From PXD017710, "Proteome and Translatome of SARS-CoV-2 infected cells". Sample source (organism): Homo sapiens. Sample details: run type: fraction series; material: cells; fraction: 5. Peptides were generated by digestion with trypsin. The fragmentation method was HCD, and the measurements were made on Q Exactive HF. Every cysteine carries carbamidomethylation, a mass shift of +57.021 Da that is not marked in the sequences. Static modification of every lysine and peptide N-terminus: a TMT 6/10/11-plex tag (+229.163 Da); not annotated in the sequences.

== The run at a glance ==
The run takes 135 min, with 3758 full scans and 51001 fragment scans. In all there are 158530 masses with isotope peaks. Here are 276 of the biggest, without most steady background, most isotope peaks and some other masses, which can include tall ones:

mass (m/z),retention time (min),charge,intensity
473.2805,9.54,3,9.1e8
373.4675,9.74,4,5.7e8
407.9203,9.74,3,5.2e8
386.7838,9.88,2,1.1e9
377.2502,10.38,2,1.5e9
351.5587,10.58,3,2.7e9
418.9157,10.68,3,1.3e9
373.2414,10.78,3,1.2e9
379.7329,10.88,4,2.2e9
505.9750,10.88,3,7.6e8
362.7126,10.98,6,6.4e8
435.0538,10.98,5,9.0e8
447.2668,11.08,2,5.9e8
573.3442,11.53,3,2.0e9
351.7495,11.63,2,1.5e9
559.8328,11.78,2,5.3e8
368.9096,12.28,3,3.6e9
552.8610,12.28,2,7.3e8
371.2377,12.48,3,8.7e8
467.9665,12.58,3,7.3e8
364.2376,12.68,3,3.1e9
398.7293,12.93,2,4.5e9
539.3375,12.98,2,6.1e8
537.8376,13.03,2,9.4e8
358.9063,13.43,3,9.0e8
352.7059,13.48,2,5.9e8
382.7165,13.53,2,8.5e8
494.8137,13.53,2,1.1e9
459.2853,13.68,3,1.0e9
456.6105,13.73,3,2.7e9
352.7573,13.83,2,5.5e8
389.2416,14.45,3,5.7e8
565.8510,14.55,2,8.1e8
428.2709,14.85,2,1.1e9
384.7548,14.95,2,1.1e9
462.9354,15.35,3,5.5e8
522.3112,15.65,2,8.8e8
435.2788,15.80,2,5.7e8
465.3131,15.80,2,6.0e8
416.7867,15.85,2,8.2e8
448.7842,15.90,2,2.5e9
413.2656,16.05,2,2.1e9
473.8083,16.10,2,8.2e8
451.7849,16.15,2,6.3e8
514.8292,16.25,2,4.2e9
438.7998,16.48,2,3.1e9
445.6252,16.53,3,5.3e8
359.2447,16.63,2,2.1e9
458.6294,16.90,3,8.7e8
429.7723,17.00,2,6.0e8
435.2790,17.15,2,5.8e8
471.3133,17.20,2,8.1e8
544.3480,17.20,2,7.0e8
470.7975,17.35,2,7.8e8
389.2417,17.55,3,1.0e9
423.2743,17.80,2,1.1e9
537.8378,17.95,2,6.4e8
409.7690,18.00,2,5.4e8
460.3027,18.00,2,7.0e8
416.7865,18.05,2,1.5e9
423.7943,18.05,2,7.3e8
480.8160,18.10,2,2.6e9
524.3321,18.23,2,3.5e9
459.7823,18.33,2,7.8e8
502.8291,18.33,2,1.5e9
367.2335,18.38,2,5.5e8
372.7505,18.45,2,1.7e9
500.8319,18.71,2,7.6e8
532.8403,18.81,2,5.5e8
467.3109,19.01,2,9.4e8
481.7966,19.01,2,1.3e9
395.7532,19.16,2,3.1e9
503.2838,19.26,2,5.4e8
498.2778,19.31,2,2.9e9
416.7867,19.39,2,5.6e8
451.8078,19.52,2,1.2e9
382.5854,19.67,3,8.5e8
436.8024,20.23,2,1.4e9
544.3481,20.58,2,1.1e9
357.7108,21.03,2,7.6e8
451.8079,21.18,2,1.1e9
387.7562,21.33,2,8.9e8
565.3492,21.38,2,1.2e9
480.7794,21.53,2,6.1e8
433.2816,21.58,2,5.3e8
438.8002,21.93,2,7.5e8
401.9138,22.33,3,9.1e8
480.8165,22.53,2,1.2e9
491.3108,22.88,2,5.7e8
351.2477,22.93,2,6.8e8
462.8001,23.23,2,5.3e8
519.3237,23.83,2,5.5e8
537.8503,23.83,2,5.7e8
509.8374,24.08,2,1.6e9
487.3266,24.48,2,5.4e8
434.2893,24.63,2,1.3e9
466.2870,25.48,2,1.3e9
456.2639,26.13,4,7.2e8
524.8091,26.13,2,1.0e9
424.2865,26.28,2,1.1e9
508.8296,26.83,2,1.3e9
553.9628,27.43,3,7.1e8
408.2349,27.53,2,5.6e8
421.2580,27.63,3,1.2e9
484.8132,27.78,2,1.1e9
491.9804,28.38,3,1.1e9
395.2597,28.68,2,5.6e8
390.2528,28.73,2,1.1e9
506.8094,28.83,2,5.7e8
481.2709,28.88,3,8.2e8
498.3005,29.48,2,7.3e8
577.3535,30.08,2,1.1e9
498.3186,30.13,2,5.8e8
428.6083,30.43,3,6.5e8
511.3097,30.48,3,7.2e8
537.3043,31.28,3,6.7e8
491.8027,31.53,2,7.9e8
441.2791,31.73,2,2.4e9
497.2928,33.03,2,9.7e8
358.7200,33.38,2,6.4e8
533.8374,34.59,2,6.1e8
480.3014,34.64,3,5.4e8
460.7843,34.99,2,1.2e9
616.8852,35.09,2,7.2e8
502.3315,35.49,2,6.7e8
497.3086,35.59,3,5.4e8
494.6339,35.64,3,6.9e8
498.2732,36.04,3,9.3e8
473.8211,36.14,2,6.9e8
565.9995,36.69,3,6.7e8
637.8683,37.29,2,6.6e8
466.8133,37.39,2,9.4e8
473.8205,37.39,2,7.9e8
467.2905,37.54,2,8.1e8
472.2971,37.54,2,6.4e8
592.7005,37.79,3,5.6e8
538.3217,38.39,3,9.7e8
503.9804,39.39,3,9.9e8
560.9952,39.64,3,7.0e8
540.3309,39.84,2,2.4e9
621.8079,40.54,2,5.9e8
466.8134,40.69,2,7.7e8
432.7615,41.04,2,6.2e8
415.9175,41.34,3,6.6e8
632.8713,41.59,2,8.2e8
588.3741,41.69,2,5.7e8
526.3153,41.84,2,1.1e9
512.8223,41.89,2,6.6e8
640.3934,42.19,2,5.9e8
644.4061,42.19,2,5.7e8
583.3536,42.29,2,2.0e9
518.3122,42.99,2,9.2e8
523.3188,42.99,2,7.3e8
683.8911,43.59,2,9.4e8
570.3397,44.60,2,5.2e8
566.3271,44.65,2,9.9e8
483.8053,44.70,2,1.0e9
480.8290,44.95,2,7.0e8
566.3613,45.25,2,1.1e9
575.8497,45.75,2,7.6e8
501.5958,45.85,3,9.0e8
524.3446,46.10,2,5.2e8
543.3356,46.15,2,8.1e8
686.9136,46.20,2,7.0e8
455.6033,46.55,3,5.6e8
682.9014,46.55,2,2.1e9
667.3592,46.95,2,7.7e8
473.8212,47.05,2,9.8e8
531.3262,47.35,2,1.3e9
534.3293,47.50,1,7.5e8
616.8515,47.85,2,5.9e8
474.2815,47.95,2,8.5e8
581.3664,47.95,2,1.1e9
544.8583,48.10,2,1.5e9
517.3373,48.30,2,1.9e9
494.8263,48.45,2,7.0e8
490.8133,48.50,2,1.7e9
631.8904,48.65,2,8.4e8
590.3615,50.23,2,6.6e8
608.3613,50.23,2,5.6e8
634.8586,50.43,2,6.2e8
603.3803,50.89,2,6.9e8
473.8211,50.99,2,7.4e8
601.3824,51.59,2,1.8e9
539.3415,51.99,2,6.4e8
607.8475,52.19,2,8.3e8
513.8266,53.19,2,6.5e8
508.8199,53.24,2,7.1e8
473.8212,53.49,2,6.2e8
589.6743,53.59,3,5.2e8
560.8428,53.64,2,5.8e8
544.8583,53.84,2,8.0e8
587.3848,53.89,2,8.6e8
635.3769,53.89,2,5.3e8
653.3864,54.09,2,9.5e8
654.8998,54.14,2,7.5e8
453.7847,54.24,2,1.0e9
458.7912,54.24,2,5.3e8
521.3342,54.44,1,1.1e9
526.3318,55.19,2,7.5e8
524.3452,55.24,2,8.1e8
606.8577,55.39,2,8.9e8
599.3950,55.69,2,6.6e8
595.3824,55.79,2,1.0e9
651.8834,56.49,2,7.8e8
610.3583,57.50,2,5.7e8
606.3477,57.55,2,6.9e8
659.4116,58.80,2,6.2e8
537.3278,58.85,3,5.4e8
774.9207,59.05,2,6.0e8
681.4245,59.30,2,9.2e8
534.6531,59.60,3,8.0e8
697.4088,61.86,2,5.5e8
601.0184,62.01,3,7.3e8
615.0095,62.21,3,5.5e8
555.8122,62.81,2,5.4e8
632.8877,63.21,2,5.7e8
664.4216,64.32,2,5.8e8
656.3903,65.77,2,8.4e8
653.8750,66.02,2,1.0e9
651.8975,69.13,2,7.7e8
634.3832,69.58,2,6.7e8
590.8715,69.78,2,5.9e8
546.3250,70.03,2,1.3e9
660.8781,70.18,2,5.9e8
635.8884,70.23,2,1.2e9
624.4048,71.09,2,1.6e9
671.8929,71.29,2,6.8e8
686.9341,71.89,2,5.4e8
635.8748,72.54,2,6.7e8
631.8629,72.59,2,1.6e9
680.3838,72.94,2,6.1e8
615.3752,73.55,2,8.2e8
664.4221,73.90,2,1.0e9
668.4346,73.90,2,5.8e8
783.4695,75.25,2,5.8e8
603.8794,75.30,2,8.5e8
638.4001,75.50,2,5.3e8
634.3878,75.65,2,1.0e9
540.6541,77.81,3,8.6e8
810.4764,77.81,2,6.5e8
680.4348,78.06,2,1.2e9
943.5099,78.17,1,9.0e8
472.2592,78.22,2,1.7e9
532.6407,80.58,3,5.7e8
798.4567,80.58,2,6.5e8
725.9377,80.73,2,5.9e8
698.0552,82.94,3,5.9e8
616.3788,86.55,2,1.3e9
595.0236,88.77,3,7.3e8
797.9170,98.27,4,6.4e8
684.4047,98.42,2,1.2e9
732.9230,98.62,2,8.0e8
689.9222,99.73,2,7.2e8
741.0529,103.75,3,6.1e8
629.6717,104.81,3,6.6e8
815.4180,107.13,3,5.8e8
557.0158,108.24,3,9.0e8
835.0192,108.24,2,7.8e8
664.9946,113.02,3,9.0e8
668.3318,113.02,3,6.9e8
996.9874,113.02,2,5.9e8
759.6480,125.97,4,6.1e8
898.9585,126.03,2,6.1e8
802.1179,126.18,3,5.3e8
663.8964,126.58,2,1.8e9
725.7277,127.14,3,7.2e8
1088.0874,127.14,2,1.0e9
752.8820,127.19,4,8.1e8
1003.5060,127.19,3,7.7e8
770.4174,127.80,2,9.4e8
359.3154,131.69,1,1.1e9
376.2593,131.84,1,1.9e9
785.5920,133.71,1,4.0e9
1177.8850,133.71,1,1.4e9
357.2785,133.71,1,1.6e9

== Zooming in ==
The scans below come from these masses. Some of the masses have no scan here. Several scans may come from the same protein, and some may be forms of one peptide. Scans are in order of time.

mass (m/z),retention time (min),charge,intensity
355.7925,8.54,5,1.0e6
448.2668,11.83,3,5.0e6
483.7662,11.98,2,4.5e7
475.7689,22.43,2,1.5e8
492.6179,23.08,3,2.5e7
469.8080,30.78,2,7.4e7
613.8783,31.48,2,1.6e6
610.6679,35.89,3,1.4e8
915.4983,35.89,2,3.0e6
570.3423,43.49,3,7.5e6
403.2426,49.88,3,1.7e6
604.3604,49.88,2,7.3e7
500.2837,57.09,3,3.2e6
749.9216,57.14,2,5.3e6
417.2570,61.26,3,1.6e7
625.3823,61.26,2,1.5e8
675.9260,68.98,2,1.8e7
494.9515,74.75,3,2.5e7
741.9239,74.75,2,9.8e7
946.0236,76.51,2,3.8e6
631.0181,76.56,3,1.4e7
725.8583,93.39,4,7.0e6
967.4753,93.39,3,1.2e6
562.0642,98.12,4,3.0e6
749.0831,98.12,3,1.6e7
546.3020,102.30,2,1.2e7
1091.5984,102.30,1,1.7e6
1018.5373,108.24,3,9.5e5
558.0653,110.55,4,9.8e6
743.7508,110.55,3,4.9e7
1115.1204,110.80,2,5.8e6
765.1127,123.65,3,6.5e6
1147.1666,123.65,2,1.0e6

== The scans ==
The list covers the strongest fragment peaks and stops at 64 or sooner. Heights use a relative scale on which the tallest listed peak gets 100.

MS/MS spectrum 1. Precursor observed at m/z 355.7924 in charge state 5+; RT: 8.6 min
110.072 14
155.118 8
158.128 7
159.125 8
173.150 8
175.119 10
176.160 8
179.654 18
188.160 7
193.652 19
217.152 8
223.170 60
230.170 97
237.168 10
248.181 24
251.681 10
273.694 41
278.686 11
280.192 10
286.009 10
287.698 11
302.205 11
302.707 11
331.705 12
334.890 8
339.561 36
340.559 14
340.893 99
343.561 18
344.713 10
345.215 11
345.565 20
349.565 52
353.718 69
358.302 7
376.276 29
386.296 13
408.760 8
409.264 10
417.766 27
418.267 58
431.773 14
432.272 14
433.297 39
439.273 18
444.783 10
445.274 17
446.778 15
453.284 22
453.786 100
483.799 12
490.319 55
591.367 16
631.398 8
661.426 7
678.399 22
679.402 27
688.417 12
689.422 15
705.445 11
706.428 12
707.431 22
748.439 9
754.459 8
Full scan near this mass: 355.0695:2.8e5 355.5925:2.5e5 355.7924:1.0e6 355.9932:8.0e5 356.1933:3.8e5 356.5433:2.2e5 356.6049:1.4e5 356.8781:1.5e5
Candidate sequences: unknown

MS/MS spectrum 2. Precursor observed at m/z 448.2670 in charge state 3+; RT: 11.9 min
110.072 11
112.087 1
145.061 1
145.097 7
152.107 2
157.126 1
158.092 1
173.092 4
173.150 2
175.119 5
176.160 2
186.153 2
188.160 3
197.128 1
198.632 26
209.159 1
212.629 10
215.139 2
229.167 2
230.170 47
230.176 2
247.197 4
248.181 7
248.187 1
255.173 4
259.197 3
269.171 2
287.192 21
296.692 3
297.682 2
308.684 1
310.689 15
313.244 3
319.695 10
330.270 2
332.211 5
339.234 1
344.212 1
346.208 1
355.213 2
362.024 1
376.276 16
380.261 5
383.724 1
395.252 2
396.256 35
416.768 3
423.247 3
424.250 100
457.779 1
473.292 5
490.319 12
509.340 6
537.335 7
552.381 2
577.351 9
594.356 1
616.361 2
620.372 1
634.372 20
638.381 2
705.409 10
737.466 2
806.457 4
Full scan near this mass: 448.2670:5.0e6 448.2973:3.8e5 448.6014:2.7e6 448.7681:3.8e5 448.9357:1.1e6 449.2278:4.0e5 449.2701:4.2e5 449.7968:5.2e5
Candidate sequences: {"GHITAGSNK": "99%"}
Assignments:
m/z 424.250: b2
m/z 230.170: whole tag
m/z 396.256: a2
m/z 287.192: b1
m/z 634.372: y4
m/z 376.276: y1
m/z 310.689: b4-H2O 2+
m/z 490.319: y2
m/z 110.072: H immonium
m/z 212.629: b2 2+
m/z 705.409: y5
m/z 319.695: b4 2+
m/z 577.351: y3
m/z 145.097: TA-CO internal
m/z 537.335: b3
m/z 509.340: a3
m/z 473.292: y2-NH3
m/z 806.457: y6
m/z 173.092: TA internal
m/z 259.197: a1
m/z 616.361: y4-H2O
m/z 269.171: b3 2+
m/z 638.381: b4
m/z 215.139: IT internal
m/z 355.213: b5 2+
m/z 620.372: b4-H2O
m/z 145.061: GS internal
m/z 197.128: IT-H2O internal
m/z 383.724: b6 2+
m/z 346.208: b5-H2O 2+
m/z 308.684: y4-H2O 2+

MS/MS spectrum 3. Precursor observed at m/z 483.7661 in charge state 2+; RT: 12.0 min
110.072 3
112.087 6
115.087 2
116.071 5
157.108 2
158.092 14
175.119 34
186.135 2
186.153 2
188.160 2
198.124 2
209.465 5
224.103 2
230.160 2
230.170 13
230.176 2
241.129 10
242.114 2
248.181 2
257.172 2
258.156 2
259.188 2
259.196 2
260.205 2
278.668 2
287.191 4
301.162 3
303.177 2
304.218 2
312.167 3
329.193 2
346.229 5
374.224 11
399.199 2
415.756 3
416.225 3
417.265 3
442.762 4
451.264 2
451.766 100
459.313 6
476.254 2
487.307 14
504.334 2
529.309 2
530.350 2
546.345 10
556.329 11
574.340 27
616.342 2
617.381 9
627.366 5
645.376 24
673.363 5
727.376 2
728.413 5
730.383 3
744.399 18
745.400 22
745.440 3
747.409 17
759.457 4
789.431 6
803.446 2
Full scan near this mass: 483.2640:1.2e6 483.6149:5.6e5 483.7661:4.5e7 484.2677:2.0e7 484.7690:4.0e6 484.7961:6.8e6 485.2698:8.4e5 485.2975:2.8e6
Candidate sequences: {"GSLSAM[Oxidation]R": "98%"}
Assignments:
m/z 451.766: prec-CH4SO 2+
m/z 175.119: y1
m/z 574.340: b4
m/z 645.376: b5
m/z 487.307: b3
m/z 158.092: y1-NH3
m/z 230.170: whole tag
m/z 556.329: b4-H2O
m/z 374.224: b2
m/z 546.345: a4
m/z 617.381: a5
m/z 459.313: a3
m/z 112.087: R-NH3 immonium
m/z 346.229: a2
m/z 728.413: b6-CH4SO
m/z 627.366: b5-H2O
m/z 287.191: b1
m/z 416.225: y4-CH4SO
m/z 616.342: y6-CH4SO
m/z 258.156: y2-CH4SO
m/z 329.193: y3-CH4SO
m/z 529.309: y5-CH4SO
m/z 157.108: y1-H2O
m/z 259.196: a1

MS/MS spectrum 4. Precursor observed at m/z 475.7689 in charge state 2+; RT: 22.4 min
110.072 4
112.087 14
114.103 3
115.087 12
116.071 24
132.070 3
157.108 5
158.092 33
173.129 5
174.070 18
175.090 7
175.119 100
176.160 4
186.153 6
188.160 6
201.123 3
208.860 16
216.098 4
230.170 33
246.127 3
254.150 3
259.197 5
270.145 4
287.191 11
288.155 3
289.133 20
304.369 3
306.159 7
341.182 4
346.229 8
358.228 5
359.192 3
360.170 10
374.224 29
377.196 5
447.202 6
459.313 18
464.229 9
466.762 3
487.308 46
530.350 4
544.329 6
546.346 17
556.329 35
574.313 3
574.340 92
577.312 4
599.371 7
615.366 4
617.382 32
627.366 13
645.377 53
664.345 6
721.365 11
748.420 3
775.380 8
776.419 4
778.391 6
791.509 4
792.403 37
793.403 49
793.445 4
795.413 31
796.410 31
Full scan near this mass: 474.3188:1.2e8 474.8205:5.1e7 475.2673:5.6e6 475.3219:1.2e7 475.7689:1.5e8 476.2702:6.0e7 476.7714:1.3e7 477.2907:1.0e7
Relative to scan 3, the neutral mass is about 15.99 Da lighter. Recurring here: scan 3's b1, b2, b3, b4, b5 and y1.
Candidate sequences: {"GSLSAMR": "99%"}
Assignments:
m/z 175.119: y1
m/z 574.340: b4
m/z 645.377: b5
m/z 487.308: b3
m/z 556.329: b4-H2O
m/z 230.170: whole tag
m/z 158.092: y1-NH3
m/z 617.382: a5
m/z 374.224: b2
m/z 289.133: y2-NH3
m/z 459.313: a3
m/z 546.346: a4
m/z 112.087: R-NH3 immonium
m/z 627.366: b5-H2O
m/z 287.191: b1
m/z 360.170: y3-NH3
m/z 464.229: y4
m/z 346.229: a2
m/z 306.159: y2
m/z 664.345: y6
m/z 447.202: y4-NH3
m/z 377.196: y3
m/z 259.197: a1
m/z 173.129: SL-CO internal
m/z 157.108: y1-H2O
m/z 577.312: y5
m/z 776.419: b6
m/z 270.145: SLS-H2O internal
m/z 748.420: a6
m/z 466.762: prec-H2O 2+
m/z 201.123: SL internal
m/z 359.192: SLSA internal
m/z 288.155: SLS internal

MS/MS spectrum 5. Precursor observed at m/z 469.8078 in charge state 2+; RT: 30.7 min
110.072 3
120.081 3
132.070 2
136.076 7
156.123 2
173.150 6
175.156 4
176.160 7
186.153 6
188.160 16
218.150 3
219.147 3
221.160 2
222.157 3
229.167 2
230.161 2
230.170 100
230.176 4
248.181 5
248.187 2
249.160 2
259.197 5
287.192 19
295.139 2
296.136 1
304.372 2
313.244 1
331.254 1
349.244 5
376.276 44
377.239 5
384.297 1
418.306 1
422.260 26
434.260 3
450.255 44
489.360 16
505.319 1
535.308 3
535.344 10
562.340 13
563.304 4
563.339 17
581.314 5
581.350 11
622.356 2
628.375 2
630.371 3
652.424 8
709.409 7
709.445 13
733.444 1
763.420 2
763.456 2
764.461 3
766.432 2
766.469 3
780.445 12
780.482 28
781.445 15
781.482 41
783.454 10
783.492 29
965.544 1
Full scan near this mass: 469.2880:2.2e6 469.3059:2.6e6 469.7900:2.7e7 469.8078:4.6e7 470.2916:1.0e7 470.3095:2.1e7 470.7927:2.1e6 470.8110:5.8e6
Candidate sequences: unknown

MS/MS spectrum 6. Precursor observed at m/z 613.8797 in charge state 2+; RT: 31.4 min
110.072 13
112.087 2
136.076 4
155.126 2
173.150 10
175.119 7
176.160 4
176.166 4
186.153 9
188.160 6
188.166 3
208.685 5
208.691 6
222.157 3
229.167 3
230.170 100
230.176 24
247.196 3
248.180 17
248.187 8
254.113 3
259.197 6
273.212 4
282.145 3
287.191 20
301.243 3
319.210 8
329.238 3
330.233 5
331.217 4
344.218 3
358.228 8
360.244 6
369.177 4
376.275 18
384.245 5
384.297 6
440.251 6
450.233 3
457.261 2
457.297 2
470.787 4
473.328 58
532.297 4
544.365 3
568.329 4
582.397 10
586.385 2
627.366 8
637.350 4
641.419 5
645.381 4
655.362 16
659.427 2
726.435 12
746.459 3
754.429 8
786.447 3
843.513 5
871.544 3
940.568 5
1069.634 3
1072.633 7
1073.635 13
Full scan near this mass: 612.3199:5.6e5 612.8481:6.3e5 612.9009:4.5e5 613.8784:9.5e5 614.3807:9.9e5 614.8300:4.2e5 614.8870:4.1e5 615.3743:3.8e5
Candidate sequences: {"GPPSSVPK": "99%"}
Assignments:
m/z 230.170: whole tag
m/z 473.328: y2
m/z 287.191: b1
m/z 376.275: y1
m/z 655.362: b5
m/z 726.435: a6
m/z 754.429: b6
m/z 627.366: a5
m/z 259.197: a1
m/z 641.419: y4-H2O
m/z 384.245: b2
m/z 843.513: y6
m/z 940.568: y7
m/z 470.787: y7 2+
m/z 369.177: PPSS internal
m/z 568.329: b4
m/z 637.350: b5-H2O
m/z 282.145: PPS internal
m/z 746.459: y5
m/z 659.427: y4

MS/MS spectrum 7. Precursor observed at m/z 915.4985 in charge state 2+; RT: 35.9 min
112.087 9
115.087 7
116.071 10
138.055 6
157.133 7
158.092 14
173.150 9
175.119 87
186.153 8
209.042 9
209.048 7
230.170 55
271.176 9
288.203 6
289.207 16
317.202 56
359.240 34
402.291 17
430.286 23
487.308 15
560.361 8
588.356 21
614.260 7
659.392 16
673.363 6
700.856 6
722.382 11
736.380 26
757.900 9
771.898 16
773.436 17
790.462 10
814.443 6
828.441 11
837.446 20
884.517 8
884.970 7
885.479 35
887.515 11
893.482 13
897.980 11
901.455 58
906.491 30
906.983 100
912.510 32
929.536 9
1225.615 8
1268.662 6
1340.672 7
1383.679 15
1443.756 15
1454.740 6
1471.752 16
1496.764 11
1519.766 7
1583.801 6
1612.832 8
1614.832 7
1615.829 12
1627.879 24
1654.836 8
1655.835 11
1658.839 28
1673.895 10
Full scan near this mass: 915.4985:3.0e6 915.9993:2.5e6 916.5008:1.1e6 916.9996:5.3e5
Candidate sequences: {"SIGTANRPMGAGEALR": "99%"}
Assignments:
m/z 906.983: prec-NH3 2+
m/z 175.119: y1
m/z 901.455: y9
m/z 317.202: b1
m/z 230.170: whole tag
m/z 359.240: y3
m/z 912.510: b7-NH3
m/z 906.491: prec-H2O 2+
m/z 736.380: b13 2+
m/z 430.286: b2
m/z 588.356: b4
m/z 402.291: a2
m/z 773.436: b6
m/z 289.207: a1
m/z 1471.752: b13
m/z 771.898: b14 2+
m/z 659.392: b5
m/z 487.308: b3
m/z 1443.756: a13
m/z 1383.679: y14-NH3
m/z 158.092: y1-NH3
m/z 1496.764: y15-NH3
m/z 828.441: b15 2+
m/z 112.087: R-NH3 immonium
m/z 271.176: y2-NH3
m/z 929.536: b7
m/z 560.361: a4
m/z 1225.615: y12-NH3
m/z 288.203: y2
m/z 673.363: y7
m/z 700.856: y14 2+
m/z 1268.662: b11-NH3

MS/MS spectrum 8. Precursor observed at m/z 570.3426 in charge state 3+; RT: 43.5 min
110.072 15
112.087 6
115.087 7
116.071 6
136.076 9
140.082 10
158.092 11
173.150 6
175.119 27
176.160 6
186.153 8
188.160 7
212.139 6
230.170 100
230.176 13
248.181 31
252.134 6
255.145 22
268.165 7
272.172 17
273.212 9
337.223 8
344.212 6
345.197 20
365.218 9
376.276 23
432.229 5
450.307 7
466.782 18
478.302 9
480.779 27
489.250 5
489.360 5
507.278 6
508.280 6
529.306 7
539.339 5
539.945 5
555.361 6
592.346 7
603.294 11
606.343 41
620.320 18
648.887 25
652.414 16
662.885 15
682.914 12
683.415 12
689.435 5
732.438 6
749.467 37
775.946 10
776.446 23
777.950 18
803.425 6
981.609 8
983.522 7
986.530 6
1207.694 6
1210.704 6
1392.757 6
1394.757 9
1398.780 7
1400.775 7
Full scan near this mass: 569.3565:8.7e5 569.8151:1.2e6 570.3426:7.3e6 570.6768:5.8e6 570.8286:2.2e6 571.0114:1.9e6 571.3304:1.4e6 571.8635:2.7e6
Candidate sequences: {"DSGNKPPGLLPR": "99%"}
Assignments:
m/z 230.170: whole tag
m/z 606.343: b8 2+
m/z 749.467: y7
m/z 480.779: b5 2+
m/z 175.119: y1
m/z 255.145: y2-NH3
m/z 345.197: b1
m/z 272.172: y2
m/z 652.414: y6
m/z 662.885: b9 2+
m/z 683.415: y11 2+ 13C
m/z 682.914: y11 2+
m/z 603.294: b4
m/z 158.092: y1-NH3
m/z 478.302: PPGLL internal
m/z 365.218: PPGL internal
m/z 529.306: b6 2+
m/z 268.165: PGL internal
m/z 732.438: y7-NH3
m/z 112.087: R-NH3 immonium
m/z 252.134: PPG internal
m/z 555.361: y5
m/z 432.229: b2
m/z 489.250: b3

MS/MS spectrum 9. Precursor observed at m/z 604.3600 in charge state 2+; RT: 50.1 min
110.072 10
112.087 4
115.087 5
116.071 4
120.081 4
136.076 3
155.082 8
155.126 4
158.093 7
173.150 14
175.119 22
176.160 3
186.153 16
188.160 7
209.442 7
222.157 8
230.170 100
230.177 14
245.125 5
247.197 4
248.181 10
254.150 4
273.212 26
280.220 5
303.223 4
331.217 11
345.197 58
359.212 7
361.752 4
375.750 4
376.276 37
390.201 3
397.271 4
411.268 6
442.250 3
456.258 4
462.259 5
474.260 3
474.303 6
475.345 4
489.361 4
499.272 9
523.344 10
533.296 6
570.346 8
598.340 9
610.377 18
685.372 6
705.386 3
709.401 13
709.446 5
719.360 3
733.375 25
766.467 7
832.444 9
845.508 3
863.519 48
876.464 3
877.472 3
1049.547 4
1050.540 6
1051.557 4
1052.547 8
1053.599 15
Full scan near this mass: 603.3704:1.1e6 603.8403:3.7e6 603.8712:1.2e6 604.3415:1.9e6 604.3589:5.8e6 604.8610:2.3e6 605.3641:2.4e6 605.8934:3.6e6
Candidate sequences: {"DPGVSFK": "99%"}
Assignments:
m/z 230.170: whole tag
m/z 345.197: b1
m/z 863.519: y6
m/z 376.276: y1
m/z 610.377: y3
m/z 523.344: y2
m/z 598.340: b4
m/z 499.272: b3
m/z 832.444: b6
m/z 570.346: a4
m/z 766.467: y5
m/z 685.372: b5
m/z 709.446: y4
m/z 254.150: PGV internal
m/z 120.081: F immonium
m/z 442.250: b2
m/z 845.508: y6-H2O

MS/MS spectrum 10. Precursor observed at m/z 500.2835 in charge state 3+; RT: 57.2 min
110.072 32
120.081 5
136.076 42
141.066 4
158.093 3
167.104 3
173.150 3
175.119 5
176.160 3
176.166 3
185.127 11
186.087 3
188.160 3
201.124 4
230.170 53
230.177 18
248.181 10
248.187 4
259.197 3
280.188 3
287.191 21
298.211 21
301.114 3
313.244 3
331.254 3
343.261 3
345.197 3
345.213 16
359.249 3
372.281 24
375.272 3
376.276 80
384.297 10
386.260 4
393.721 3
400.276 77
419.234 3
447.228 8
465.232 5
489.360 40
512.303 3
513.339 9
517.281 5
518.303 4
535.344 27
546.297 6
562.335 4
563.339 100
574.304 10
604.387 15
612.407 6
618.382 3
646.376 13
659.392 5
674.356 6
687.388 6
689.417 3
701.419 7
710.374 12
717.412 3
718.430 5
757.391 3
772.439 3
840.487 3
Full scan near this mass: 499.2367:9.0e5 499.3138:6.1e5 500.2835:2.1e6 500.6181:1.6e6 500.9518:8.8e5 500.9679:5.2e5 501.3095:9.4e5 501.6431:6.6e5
Candidate sequences: {"GLYM[Oxidation]ANDLK": "99%"}
Assignments:
m/z 563.339: b3
m/z 376.276: y1
m/z 400.276: b2
m/z 230.170: whole tag
m/z 136.076: Y immonium
m/z 489.360: y2
m/z 535.344: a3
m/z 372.281: a2
m/z 287.191: b1
m/z 604.387: y3
m/z 646.376: b4-CH4SO
m/z 710.374: b4
m/z 718.430: y4
m/z 772.439: y5-NH3
m/z 717.412: b5-CH4SO
m/z 259.197: a1
m/z 301.114: AND internal
m/z 186.087: AN internal
m/z 158.093: AN-CO internal
m/z 359.249: y1-NH3

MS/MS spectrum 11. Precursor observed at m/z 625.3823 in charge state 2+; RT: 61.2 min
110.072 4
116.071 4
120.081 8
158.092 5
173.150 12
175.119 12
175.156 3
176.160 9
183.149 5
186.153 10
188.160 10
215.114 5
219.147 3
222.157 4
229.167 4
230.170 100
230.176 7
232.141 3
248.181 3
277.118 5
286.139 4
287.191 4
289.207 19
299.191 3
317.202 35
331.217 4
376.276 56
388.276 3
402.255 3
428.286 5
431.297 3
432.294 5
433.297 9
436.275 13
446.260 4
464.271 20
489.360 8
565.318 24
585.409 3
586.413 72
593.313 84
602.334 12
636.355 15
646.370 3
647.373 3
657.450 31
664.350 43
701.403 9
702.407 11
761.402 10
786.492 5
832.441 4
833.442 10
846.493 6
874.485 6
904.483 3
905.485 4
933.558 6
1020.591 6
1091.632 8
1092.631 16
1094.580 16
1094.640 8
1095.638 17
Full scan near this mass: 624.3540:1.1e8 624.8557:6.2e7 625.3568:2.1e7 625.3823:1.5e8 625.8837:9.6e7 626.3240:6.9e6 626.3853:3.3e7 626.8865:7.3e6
Candidate sequences: {"SFEAPIK": "99%"}
Assignments:
m/z 230.170: whole tag
m/z 593.313: b3
m/z 586.413: y3
m/z 376.276: y1
m/z 664.350: b4
m/z 317.202: b1
m/z 657.450: y4
m/z 565.318: a3
m/z 464.271: b2
m/z 289.207: a1
m/z 636.355: a4
m/z 436.275: a2
m/z 761.402: b5
m/z 120.081: F immonium
m/z 489.360: y2
m/z 933.558: y6
m/z 846.493: a6
m/z 874.485: b6
m/z 277.118: FE internal
m/z 786.492: y5
m/z 446.260: b2-H2O

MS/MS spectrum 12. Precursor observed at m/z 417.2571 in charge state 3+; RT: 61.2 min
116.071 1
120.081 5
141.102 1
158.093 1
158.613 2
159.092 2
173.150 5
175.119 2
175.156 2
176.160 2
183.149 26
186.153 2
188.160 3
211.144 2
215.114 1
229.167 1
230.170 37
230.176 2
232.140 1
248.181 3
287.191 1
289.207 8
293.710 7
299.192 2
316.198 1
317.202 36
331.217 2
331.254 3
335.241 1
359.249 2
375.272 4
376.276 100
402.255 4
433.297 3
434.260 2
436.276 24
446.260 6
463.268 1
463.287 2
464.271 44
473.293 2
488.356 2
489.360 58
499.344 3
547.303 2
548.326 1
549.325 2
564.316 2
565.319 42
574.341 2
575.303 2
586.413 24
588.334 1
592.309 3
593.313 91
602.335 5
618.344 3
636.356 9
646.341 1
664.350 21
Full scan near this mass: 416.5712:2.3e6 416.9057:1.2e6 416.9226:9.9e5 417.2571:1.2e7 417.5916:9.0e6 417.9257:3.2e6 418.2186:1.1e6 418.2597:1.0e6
The same neutral mass as scan 11, in a different charge state and at about the same time. Shared peaks include that scan's b1, b2, b3, b4, y1, y2 and y3.
Candidate sequences: {"SFEAPIK": "99%"}
Assignments:
m/z 376.276: y1
m/z 593.313: b3
m/z 489.360: y2
m/z 464.271: b2
m/z 565.319: a3
m/z 230.170: whole tag
m/z 317.202: b1
m/z 183.149: PI-CO internal
m/z 586.413: y3
m/z 436.276: a2
m/z 664.350: b4
m/z 636.356: a4
m/z 289.207: a1
m/z 293.710: y3 2+
m/z 446.260: b2-H2O
m/z 120.081: F immonium
m/z 359.249: y1-NH3
m/z 211.144: PI internal
m/z 575.303: b3-H2O
m/z 646.341: b4-H2O

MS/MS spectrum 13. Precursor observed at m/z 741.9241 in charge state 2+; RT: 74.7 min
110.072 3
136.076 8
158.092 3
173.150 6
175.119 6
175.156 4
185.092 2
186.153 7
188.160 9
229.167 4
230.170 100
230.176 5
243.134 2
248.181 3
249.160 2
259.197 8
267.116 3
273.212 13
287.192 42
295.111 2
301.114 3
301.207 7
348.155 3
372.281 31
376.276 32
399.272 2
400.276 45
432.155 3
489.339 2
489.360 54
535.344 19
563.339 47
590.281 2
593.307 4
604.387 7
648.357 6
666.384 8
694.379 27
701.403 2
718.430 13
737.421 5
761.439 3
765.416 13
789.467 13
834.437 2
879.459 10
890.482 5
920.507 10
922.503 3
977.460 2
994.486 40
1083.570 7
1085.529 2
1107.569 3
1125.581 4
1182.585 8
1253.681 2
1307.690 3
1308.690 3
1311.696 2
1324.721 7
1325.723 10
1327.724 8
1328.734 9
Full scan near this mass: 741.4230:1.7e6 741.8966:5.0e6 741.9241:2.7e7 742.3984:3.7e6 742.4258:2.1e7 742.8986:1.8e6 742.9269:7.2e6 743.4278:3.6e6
Against scan 10, this peptide measures about 16.00 Da lighter. Shared peaks include scan 10's b1, b2, b3, y1, y2, y3 and y4. Moved by the same mass: scan 10's b4 to 694.379.
Candidate sequences: {"GLYMANDLK": "99%"}
Assignments:
m/z 230.170: whole tag
m/z 489.360: y2
m/z 563.339: b3
m/z 400.276: b2
m/z 287.192: b1
m/z 994.486: b7
m/z 376.276: y1
m/z 372.281: a2
m/z 694.379: b4
m/z 535.344: a3
m/z 765.416: b5
m/z 789.467: y5
m/z 718.430: y4
m/z 920.507: y6
m/z 879.459: b6
m/z 136.076: Y immonium
m/z 259.197: a1
m/z 666.384: a4
m/z 604.387: y3
m/z 1083.570: y7
m/z 737.421: a5
m/z 1107.569: b8
m/z 301.114: AND internal
m/z 432.155: MAND internal
m/z 267.116: YM-CO internal
m/z 295.111: YM internal
m/z 701.403: y4-NH3
m/z 977.460: b7-NH3

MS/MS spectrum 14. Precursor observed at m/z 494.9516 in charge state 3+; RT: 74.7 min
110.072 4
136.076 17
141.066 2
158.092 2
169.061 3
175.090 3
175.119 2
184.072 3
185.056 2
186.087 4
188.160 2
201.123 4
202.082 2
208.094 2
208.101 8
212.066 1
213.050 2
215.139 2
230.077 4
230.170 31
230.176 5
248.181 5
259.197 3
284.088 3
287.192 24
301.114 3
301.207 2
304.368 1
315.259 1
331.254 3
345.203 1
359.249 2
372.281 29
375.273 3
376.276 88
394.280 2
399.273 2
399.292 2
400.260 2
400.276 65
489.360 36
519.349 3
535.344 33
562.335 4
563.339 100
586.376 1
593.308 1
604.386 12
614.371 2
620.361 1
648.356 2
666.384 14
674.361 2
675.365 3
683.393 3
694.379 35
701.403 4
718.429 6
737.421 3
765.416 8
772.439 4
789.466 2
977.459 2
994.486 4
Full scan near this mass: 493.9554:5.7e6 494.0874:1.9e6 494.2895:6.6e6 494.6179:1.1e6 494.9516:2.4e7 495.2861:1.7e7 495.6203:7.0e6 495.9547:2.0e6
Same neutral mass as scan 13, in a different charge state and at about the same time. Shared peaks include scan 13's b4, b5, b7, y1, y2, y3, y4 and y5.
Candidate sequences: {"GLYMANDLK": "99%"}
Assignments:
m/z 563.339: b3
m/z 376.276: y1
m/z 400.276: b2
m/z 489.360: y2
m/z 694.379: b4
m/z 535.344: a3
m/z 230.170: whole tag
m/z 372.281: a2
m/z 287.192: b1
m/z 136.076: Y immonium
m/z 666.384: a4
m/z 604.386: y3
m/z 765.416: b5
m/z 718.429: y4
m/z 701.403: y4-NH3
m/z 230.077: ND internal
m/z 186.087: AN internal
m/z 772.439: y5-NH3
m/z 994.486: b7
m/z 301.114: AND internal
m/z 259.197: a1
m/z 737.421: a5
m/z 202.082: ND-CO internal
m/z 789.466: y5
m/z 359.249: y1-NH3
m/z 977.459: b7-NH3
m/z 158.092: AN-CO internal
m/z 586.376: y3-H2O

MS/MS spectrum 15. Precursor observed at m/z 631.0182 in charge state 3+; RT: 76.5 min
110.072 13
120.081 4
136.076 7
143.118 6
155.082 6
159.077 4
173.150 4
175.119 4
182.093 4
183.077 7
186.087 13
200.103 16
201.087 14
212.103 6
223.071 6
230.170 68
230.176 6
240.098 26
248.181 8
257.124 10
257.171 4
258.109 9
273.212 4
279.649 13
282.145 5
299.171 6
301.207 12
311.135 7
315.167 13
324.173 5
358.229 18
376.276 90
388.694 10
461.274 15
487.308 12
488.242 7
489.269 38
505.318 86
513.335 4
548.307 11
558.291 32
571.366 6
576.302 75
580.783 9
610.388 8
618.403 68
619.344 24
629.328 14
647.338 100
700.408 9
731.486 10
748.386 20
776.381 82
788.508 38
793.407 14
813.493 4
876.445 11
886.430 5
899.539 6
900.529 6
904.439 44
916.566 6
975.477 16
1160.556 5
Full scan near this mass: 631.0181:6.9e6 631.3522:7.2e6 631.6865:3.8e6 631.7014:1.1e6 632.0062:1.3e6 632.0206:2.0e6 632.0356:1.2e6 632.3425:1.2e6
Candidate sequences: {"AGMSAEQAQGLLEK": "99%"}
Assignments:
m/z 647.338: b5
m/z 376.276: y1
m/z 505.318: y2
m/z 776.381: b6
m/z 576.302: b4
m/z 618.403: y3
m/z 230.170: whole tag
m/z 904.439: b7
m/z 489.269: b3
m/z 788.508: y5
m/z 558.291: b4-H2O
m/z 240.098: EQ-H2O internal
m/z 619.344: a5
m/z 748.386: a6
m/z 358.229: b2
m/z 975.477: b8
m/z 200.103: QA internal
m/z 461.274: a3
m/z 201.087: AE internal
m/z 629.328: b5-H2O
m/z 186.087: QG internal
m/z 301.207: b1
m/z 487.308: y2-H2O
m/z 876.445: a7
m/z 548.307: a4
m/z 731.486: y4
m/z 257.124: AQG internal
m/z 258.109: EQ internal
m/z 183.077: AE-H2O internal
m/z 299.171: QGL internal
m/z 899.539: y6-NH3
m/z 916.566: y6
m/z 1160.556: b10
m/z 886.430: b7-H2O
m/z 159.077: SA internal
m/z 273.212: a1

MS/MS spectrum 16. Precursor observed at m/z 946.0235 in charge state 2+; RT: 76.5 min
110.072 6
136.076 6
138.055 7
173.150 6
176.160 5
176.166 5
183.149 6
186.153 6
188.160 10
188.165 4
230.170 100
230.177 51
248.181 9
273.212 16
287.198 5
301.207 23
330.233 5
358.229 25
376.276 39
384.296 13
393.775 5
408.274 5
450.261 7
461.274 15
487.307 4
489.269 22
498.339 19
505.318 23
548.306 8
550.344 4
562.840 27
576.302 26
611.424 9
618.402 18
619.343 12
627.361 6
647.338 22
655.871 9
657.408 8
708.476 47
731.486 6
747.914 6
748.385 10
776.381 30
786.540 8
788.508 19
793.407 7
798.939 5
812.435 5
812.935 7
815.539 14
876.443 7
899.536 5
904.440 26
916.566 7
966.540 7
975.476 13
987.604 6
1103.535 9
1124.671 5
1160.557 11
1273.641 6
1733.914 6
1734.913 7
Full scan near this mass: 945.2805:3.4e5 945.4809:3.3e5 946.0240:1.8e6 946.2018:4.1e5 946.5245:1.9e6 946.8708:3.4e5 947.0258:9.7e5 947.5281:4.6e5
The same neutral mass as scan 15, at another charge and at about the same time. Recurring here: scan 15's b8, b10, y1, y2, y3, y4, y5 and y6.
Candidate sequences: {"AGMSAEQAQGLLEK": "99%"}
Assignments:
m/z 230.170: whole tag
m/z 376.276: y1
m/z 776.381: b6
m/z 904.440: b7
m/z 576.302: b4
m/z 358.229: b2
m/z 301.207: b1
m/z 505.318: y2
m/z 647.338: b5
m/z 489.269: b3
m/z 788.508: y5
m/z 618.402: y3
m/z 273.212: a1
m/z 461.274: a3
m/z 975.476: b8
m/z 619.343: a5
m/z 1160.557: b10
m/z 748.385: a6
m/z 1103.535: b9
m/z 548.306: a4
m/z 916.566: y6
m/z 876.443: a7
m/z 987.604: y7
m/z 731.486: y4
m/z 1273.641: b11
m/z 330.233: a2
m/z 899.536: y6-NH3
m/z 487.307: y2-H2O

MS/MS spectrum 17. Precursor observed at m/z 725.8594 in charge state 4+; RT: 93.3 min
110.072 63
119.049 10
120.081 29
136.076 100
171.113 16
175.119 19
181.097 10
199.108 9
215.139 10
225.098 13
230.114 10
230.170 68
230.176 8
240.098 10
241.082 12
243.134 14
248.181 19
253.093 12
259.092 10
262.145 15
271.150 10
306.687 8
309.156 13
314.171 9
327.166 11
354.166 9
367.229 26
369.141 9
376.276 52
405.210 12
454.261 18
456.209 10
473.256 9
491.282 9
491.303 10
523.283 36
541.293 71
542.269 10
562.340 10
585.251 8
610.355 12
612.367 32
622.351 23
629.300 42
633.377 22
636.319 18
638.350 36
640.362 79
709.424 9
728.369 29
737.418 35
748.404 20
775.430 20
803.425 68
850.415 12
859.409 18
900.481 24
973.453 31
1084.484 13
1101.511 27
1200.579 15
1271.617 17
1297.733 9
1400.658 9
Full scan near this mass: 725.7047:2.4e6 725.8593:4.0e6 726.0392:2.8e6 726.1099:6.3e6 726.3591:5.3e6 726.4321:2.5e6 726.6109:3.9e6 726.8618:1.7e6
Candidate sequences: {"HSSVYPTQEELEAVQNMVSHTER": "99%"}
Assignments:
m/z 136.076: Y immonium
m/z 640.362: b4
m/z 541.293: b3
m/z 803.425: b5
m/z 230.170: whole tag
m/z 110.072: H immonium
m/z 629.300: y5
m/z 523.283: b3-H2O
m/z 612.367: a4
m/z 973.453: y8
m/z 728.369: y6
m/z 1101.511: y9
m/z 367.229: b1
m/z 900.481: b6
m/z 622.351: b4-H2O
m/z 775.430: a5
m/z 175.119: y1
m/z 859.409: y7
m/z 454.261: b2
m/z 1271.617: y11
m/z 171.113: AV internal
m/z 262.145: b3-H2O 2+
m/z 1200.579: y10
m/z 243.134: EL internal
m/z 1084.484: y9-NH3
m/z 225.098: SH internal
m/z 309.156: PTQ-H2O internal
m/z 241.082: EE-H2O internal
m/z 405.210: y3
m/z 327.166: PTQ internal
m/z 215.139: EL-CO internal
m/z 542.269: y4
m/z 181.097: PT-H2O internal
m/z 271.150: b3 2+
m/z 259.092: EE internal
m/z 456.209: PTQE internal
m/z 230.114: TQ internal
m/z 314.171: LEA internal
m/z 1400.658: y12
m/z 199.108: PT internal
m/z 585.251: PTQEE internal

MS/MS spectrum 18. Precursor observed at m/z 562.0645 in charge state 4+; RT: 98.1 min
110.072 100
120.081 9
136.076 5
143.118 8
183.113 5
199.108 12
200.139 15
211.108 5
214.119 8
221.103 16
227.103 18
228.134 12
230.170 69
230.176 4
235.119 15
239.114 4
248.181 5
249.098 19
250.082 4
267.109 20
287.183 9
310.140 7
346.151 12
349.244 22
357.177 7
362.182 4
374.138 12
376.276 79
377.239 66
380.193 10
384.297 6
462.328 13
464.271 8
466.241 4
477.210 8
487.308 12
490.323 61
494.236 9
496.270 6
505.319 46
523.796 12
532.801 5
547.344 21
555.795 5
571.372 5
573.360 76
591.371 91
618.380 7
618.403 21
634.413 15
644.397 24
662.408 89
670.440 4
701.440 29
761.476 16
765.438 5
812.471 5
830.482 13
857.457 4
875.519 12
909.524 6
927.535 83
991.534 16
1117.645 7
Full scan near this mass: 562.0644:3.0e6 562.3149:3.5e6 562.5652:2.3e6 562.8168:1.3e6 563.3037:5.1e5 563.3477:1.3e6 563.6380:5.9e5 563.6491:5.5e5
Candidate sequences: {"FLTAVNLEHPEM[Oxidation]LEK": "99%"}
Assignments:
m/z 110.072: H immonium
m/z 591.371: b3
m/z 662.408: b4
m/z 927.535: y6-CH4SO
m/z 376.276: y1
m/z 573.360: b3-H2O
m/z 230.170: whole tag
m/z 377.239: b1
m/z 490.323: b2
m/z 505.319: y2
m/z 701.440: y4-CH4SO
m/z 644.397: b4-H2O
m/z 349.244: a1
m/z 618.403: y3
m/z 267.109: EH internal
m/z 249.098: EH-H2O internal
m/z 227.103: PE internal
m/z 991.534: y6
m/z 761.476: b5
m/z 634.413: a4
m/z 200.139: NL-CO internal
m/z 235.119: HP internal
m/z 830.482: y5-CH4SO
m/z 462.328: a2
m/z 875.519: b6
m/z 228.134: NL internal
m/z 487.308: y2-H2O
m/z 374.138: PEM[Oxidation] internal
m/z 199.108: PE-CO internal
m/z 380.193: LEH internal
m/z 120.081: F immonium
m/z 494.236: NLEH internal
m/z 214.119: VN internal
m/z 464.271: y6-CH4SO 2+
m/z 1117.645: b8
m/z 357.177: NLE internal
m/z 496.270: y6 2+
m/z 765.438: y4
m/z 555.795: y7-H2O 2+
m/z 362.182: LEH-H2O internal
m/z 239.114: EH-CO internal

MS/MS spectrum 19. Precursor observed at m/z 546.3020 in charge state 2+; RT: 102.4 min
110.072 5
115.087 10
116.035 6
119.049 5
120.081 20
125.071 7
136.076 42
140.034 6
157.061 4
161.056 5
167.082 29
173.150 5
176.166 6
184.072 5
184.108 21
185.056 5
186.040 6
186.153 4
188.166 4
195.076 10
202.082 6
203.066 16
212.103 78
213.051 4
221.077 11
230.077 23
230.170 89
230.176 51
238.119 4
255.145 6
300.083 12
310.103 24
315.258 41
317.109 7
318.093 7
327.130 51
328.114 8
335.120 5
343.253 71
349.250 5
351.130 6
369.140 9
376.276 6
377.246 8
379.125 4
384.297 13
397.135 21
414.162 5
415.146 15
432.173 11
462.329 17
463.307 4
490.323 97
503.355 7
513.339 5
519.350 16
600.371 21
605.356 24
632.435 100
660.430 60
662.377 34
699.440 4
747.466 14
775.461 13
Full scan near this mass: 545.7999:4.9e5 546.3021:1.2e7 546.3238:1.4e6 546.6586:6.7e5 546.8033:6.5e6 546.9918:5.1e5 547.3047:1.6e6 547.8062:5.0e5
Candidate sequences: {"LFGLPNDS": "98%"}
Assignments:
m/z 632.435: a4
m/z 490.323: b2
m/z 230.170: whole tag
m/z 343.253: b1
m/z 660.430: b4
m/z 327.130: PND internal
m/z 315.258: a1
m/z 120.081: F immonium
m/z 462.329: a2
m/z 519.350: a3
m/z 203.066: y2-H2O
m/z 415.146: y4-NH3
m/z 432.173: y4
m/z 221.077: y2
m/z 317.109: y3-H2O
m/z 318.093: y3-NH3
m/z 335.120: y3
m/z 414.162: y4-H2O

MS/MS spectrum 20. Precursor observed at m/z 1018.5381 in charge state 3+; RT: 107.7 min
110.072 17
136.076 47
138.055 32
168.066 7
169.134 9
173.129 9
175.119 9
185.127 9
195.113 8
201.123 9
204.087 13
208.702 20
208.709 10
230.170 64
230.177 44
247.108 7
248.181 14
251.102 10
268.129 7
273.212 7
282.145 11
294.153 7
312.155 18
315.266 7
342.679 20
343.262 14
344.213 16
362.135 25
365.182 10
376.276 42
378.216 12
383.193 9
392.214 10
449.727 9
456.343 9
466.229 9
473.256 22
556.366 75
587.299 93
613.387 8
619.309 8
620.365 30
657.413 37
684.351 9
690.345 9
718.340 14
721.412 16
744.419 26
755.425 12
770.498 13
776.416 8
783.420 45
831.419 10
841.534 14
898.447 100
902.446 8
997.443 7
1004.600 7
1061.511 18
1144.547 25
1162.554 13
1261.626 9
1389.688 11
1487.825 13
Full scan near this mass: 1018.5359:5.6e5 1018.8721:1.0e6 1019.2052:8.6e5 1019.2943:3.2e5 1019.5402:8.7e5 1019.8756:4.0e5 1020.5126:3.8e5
Candidate sequences: {"NENPVDYTVQIPPSTTYAITPM[Oxidation]K": "99%"}
Assignments:
m/z 898.447: b6
m/z 587.299: b3
m/z 556.366: y3-CH4SO
m/z 230.170: whole tag
m/z 136.076: Y immonium
m/z 783.420: b5
m/z 376.276: y1
m/z 657.413: y4-CH4SO
m/z 620.365: y3
m/z 744.419: y12-CH4SO 2+
m/z 1144.547: b8-H2O
m/z 473.256: b2
m/z 312.155: PVD internal
m/z 1061.511: b7
m/z 344.213: b1
m/z 721.412: y4
m/z 841.534: y6-CH4SO
m/z 1487.825: y12-CH4SO
m/z 1162.554: b8
m/z 770.498: y5-CH4SO
m/z 755.425: a5
m/z 1389.688: b10
m/z 282.145: PPS internal
m/z 201.123: TV internal
m/z 173.129: TV-CO internal
m/z 383.193: PPST internal
m/z 684.351: b4
m/z 185.127: AI internal
m/z 1261.626: b9
m/z 195.113: PP internal
m/z 776.416: y12 2+
m/z 1004.600: y7-CH4SO

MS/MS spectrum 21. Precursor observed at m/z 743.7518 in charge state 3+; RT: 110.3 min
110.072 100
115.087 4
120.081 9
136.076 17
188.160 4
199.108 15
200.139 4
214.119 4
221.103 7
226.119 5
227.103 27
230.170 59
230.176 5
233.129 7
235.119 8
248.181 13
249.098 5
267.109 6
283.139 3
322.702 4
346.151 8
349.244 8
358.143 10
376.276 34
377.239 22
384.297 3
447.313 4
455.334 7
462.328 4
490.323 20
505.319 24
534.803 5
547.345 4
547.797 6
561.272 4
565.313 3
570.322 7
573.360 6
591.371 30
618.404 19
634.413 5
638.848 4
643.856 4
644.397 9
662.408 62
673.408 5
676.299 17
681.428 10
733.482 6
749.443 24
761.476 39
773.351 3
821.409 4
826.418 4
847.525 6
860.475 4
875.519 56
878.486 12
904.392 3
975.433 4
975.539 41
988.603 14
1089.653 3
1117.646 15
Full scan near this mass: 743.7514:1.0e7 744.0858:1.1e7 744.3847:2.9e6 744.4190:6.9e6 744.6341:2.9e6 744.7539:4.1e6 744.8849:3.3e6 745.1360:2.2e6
Against scan 18, this peptide measures about 16.00 Da lighter. Recurring here: scan 18's b3, b4, b5, b6, b8, y1, y2 and y3. Moved by the same mass: scan 18's y4 to 749.443, y6 to 975.539.
Candidate sequences: {"FLTAVNLEHPEMLEK": "99%"}
Assignments:
m/z 110.072: H immonium
m/z 662.408: b4
m/z 230.170: whole tag
m/z 875.519: b6
m/z 975.539: y6
m/z 761.476: b5
m/z 376.276: y1
m/z 591.371: b3
m/z 227.103: PE internal
m/z 749.443: y4
m/z 505.319: y2
m/z 377.239: b1
m/z 490.323: b2
m/z 618.404: y3
m/z 1117.646: b8
m/z 199.108: PE-CO internal
m/z 988.603: b7
m/z 878.486: y5
m/z 358.143: PEM internal
m/z 644.397: b4-H2O
m/z 120.081: F immonium
m/z 235.119: HP internal
m/z 349.244: a1
m/z 847.525: a6
m/z 573.360: b3-H2O
m/z 547.797: y7-H2O 2+
m/z 267.109: EH internal
m/z 733.482: a5
m/z 634.413: a4
m/z 249.098: EH-H2O internal
m/z 214.119: VN internal
m/z 860.475: y5-H2O
m/z 462.328: a2
m/z 1089.653: a8

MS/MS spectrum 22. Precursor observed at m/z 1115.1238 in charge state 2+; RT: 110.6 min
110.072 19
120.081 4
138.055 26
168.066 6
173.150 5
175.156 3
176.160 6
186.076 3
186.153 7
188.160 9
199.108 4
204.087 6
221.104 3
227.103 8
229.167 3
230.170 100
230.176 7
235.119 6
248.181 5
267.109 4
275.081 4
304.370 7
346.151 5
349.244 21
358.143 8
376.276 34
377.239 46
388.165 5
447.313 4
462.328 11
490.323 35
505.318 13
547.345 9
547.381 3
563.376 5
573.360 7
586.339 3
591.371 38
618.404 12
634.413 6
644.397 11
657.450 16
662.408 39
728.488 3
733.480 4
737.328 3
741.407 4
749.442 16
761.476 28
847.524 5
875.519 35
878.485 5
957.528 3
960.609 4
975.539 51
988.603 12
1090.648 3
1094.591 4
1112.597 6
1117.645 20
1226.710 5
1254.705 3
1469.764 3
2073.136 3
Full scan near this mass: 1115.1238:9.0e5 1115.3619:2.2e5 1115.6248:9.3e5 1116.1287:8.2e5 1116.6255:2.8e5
The same neutral mass as scan 21, at another charge and at about the same time. Shared peaks include scan 21's b7, b8, y1, y2, y3, y4, y5 and y6.
Candidate sequences: {"FLTAVNLEHPEMLEK": "99%"}
Assignments:
m/z 230.170: whole tag
m/z 975.539: y6
m/z 377.239: b1
m/z 662.408: b4
m/z 591.371: b3
m/z 875.519: b6
m/z 490.323: b2
m/z 376.276: y1
m/z 761.476: b5
m/z 349.244: a1
m/z 1117.645: b8
m/z 110.072: H immonium
m/z 749.442: y4
m/z 505.318: y2
m/z 988.603: b7
m/z 618.404: y3
m/z 462.328: a2
m/z 644.397: b4-H2O
m/z 227.103: PE internal
m/z 358.143: PEM internal
m/z 573.360: b3-H2O
m/z 1112.597: y7
m/z 634.413: a4
m/z 235.119: HP internal
m/z 878.485: y5
m/z 1226.710: a9
m/z 847.524: a6
m/z 563.376: a3
m/z 1094.591: y7-H2O
m/z 267.109: EH internal
m/z 960.609: a7
m/z 120.081: F immonium
m/z 733.480: a5
m/z 199.108: PE-CO internal
m/z 957.528: y6-H2O
m/z 1254.705: b9

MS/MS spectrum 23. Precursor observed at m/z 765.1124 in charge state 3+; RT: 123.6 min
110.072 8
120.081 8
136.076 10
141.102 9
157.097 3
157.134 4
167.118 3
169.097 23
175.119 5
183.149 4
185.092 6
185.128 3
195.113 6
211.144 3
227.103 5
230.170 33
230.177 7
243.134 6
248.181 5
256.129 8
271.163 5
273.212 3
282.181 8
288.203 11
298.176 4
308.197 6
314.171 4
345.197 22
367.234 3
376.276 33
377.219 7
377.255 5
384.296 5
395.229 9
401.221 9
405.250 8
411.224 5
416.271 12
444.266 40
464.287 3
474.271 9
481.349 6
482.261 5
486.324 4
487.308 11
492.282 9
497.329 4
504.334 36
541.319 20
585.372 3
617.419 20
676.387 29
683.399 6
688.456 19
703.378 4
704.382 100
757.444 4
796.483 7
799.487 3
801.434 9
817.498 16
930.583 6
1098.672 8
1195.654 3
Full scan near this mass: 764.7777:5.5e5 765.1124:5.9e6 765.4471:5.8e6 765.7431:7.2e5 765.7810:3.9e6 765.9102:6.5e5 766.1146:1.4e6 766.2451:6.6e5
Candidate sequences: {"DVPYPPPLSPAIEAIQK": "99%"}
Assignments:
m/z 704.382: b4
m/z 444.266: b2
m/z 504.334: y2
m/z 230.170: whole tag
m/z 376.276: y1
m/z 676.387: a4
m/z 169.097: PA internal
m/z 345.197: b1
m/z 617.419: y3
m/z 541.319: b3
m/z 688.456: y4
m/z 817.498: y5
m/z 416.271: a2
m/z 487.308: y2-NH3
m/z 136.076: Y immonium
m/z 492.282: PPPLS internal
m/z 141.102: PA-CO internal
m/z 395.229: PPLS internal
m/z 801.434: b5
m/z 1098.672: y8
m/z 405.250: PPPL internal
m/z 256.129: SPA internal
m/z 282.181: PAI internal
m/z 308.197: PPL internal
m/z 930.583: y6
m/z 243.134: IE internal
m/z 185.092: SP internal
m/z 195.113: PP internal
m/z 411.224: PAIE internal
m/z 482.261: PAIEA internal
m/z 314.171: AIE internal
m/z 157.134: AI-CO internal
m/z 183.149: PL-CO internal
m/z 298.176: PLS internal
m/z 486.324: y2-H2O
m/z 211.144: PL internal
m/z 799.487: y5-H2O
m/z 1195.654: b9
m/z 185.128: AI internal
m/z 157.097: SP-CO internal
m/z 167.118: PP-CO internal

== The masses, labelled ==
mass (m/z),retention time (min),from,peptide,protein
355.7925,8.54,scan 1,unknown,-
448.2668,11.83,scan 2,GHITAGSNK,PTGR2
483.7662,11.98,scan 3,GSLSAM[Oxidation]R,GSTK1
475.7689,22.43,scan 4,GSLSAMR,GSTK1
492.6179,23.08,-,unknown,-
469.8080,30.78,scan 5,unknown,-
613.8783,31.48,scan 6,GPPSSVPK,FMNL1
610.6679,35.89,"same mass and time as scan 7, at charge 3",SIGTANRPMGAGEALR,ILF3
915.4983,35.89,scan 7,SIGTANRPMGAGEALR,ILF3
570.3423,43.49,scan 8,DSGNKPPGLLPR,GSTK1
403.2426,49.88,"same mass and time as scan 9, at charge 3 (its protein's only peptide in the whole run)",DPGVSFK,ZWINT (rests on one peptide)
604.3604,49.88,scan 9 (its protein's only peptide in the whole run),DPGVSFK,ZWINT (rests on one peptide)
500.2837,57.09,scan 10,GLYM[Oxidation]ANDLK,GSTK1
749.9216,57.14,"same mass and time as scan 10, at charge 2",GLYM[Oxidation]ANDLK,GSTK1
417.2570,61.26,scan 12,SFEAPIK,HM13
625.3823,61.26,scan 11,SFEAPIK,HM13
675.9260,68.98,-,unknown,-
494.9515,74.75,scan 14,GLYMANDLK,GSTK1
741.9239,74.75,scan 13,GLYMANDLK,GSTK1
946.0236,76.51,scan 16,AGMSAEQAQGLLEK,GSTK1
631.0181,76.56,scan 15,AGMSAEQAQGLLEK,GSTK1
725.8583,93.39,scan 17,HSSVYPTQEELEAVQNMVSHTER,ILF3
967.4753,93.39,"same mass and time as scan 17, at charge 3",HSSVYPTQEELEAVQNMVSHTER,ILF3
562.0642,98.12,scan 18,FLTAVNLEHPEM[Oxidation]LEK,GSTK1
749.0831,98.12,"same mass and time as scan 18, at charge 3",FLTAVNLEHPEM[Oxidation]LEK,GSTK1
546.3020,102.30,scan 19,LFGLPNDS,THOC3
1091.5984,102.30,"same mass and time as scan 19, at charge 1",LFGLPNDS,THOC3
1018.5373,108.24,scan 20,NENPVDYTVQIPPSTTYAITPM[Oxidation]K,ILF3
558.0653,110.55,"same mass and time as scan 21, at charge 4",FLTAVNLEHPEMLEK,GSTK1
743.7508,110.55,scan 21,FLTAVNLEHPEMLEK,GSTK1
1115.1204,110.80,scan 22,FLTAVNLEHPEMLEK,GSTK1
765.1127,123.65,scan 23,DVPYPPPLSPAIEAIQK,PTGR2
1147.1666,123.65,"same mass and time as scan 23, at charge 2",DVPYPPPLSPAIEAIQK,PTGR2

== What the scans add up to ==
- Scans 2 and 23: 2 peptides of Prostaglandin reductase 2 (PTGR2, Q8N8N7). These scans cover residues 148-156 and 262-278 of its 351 residues.
- Scans 3, 4, 8, 10, 13, 14, 15, 16, 18, 21 and 22: 5 peptides of Glutathione S-transferase kappa 1 (GSTK1, Q9Y2Q3). These scans cover residues 50-61, 63-71, 95-116 and 145-158 of its 226 residues.
- Scans 7, 17 and 20: 3 peptides of Interleukin enhancer-binding factor 3 (ILF3, Q12906). These scans cover residues 18-40, 258-273 and 349-371 of its 894 residues.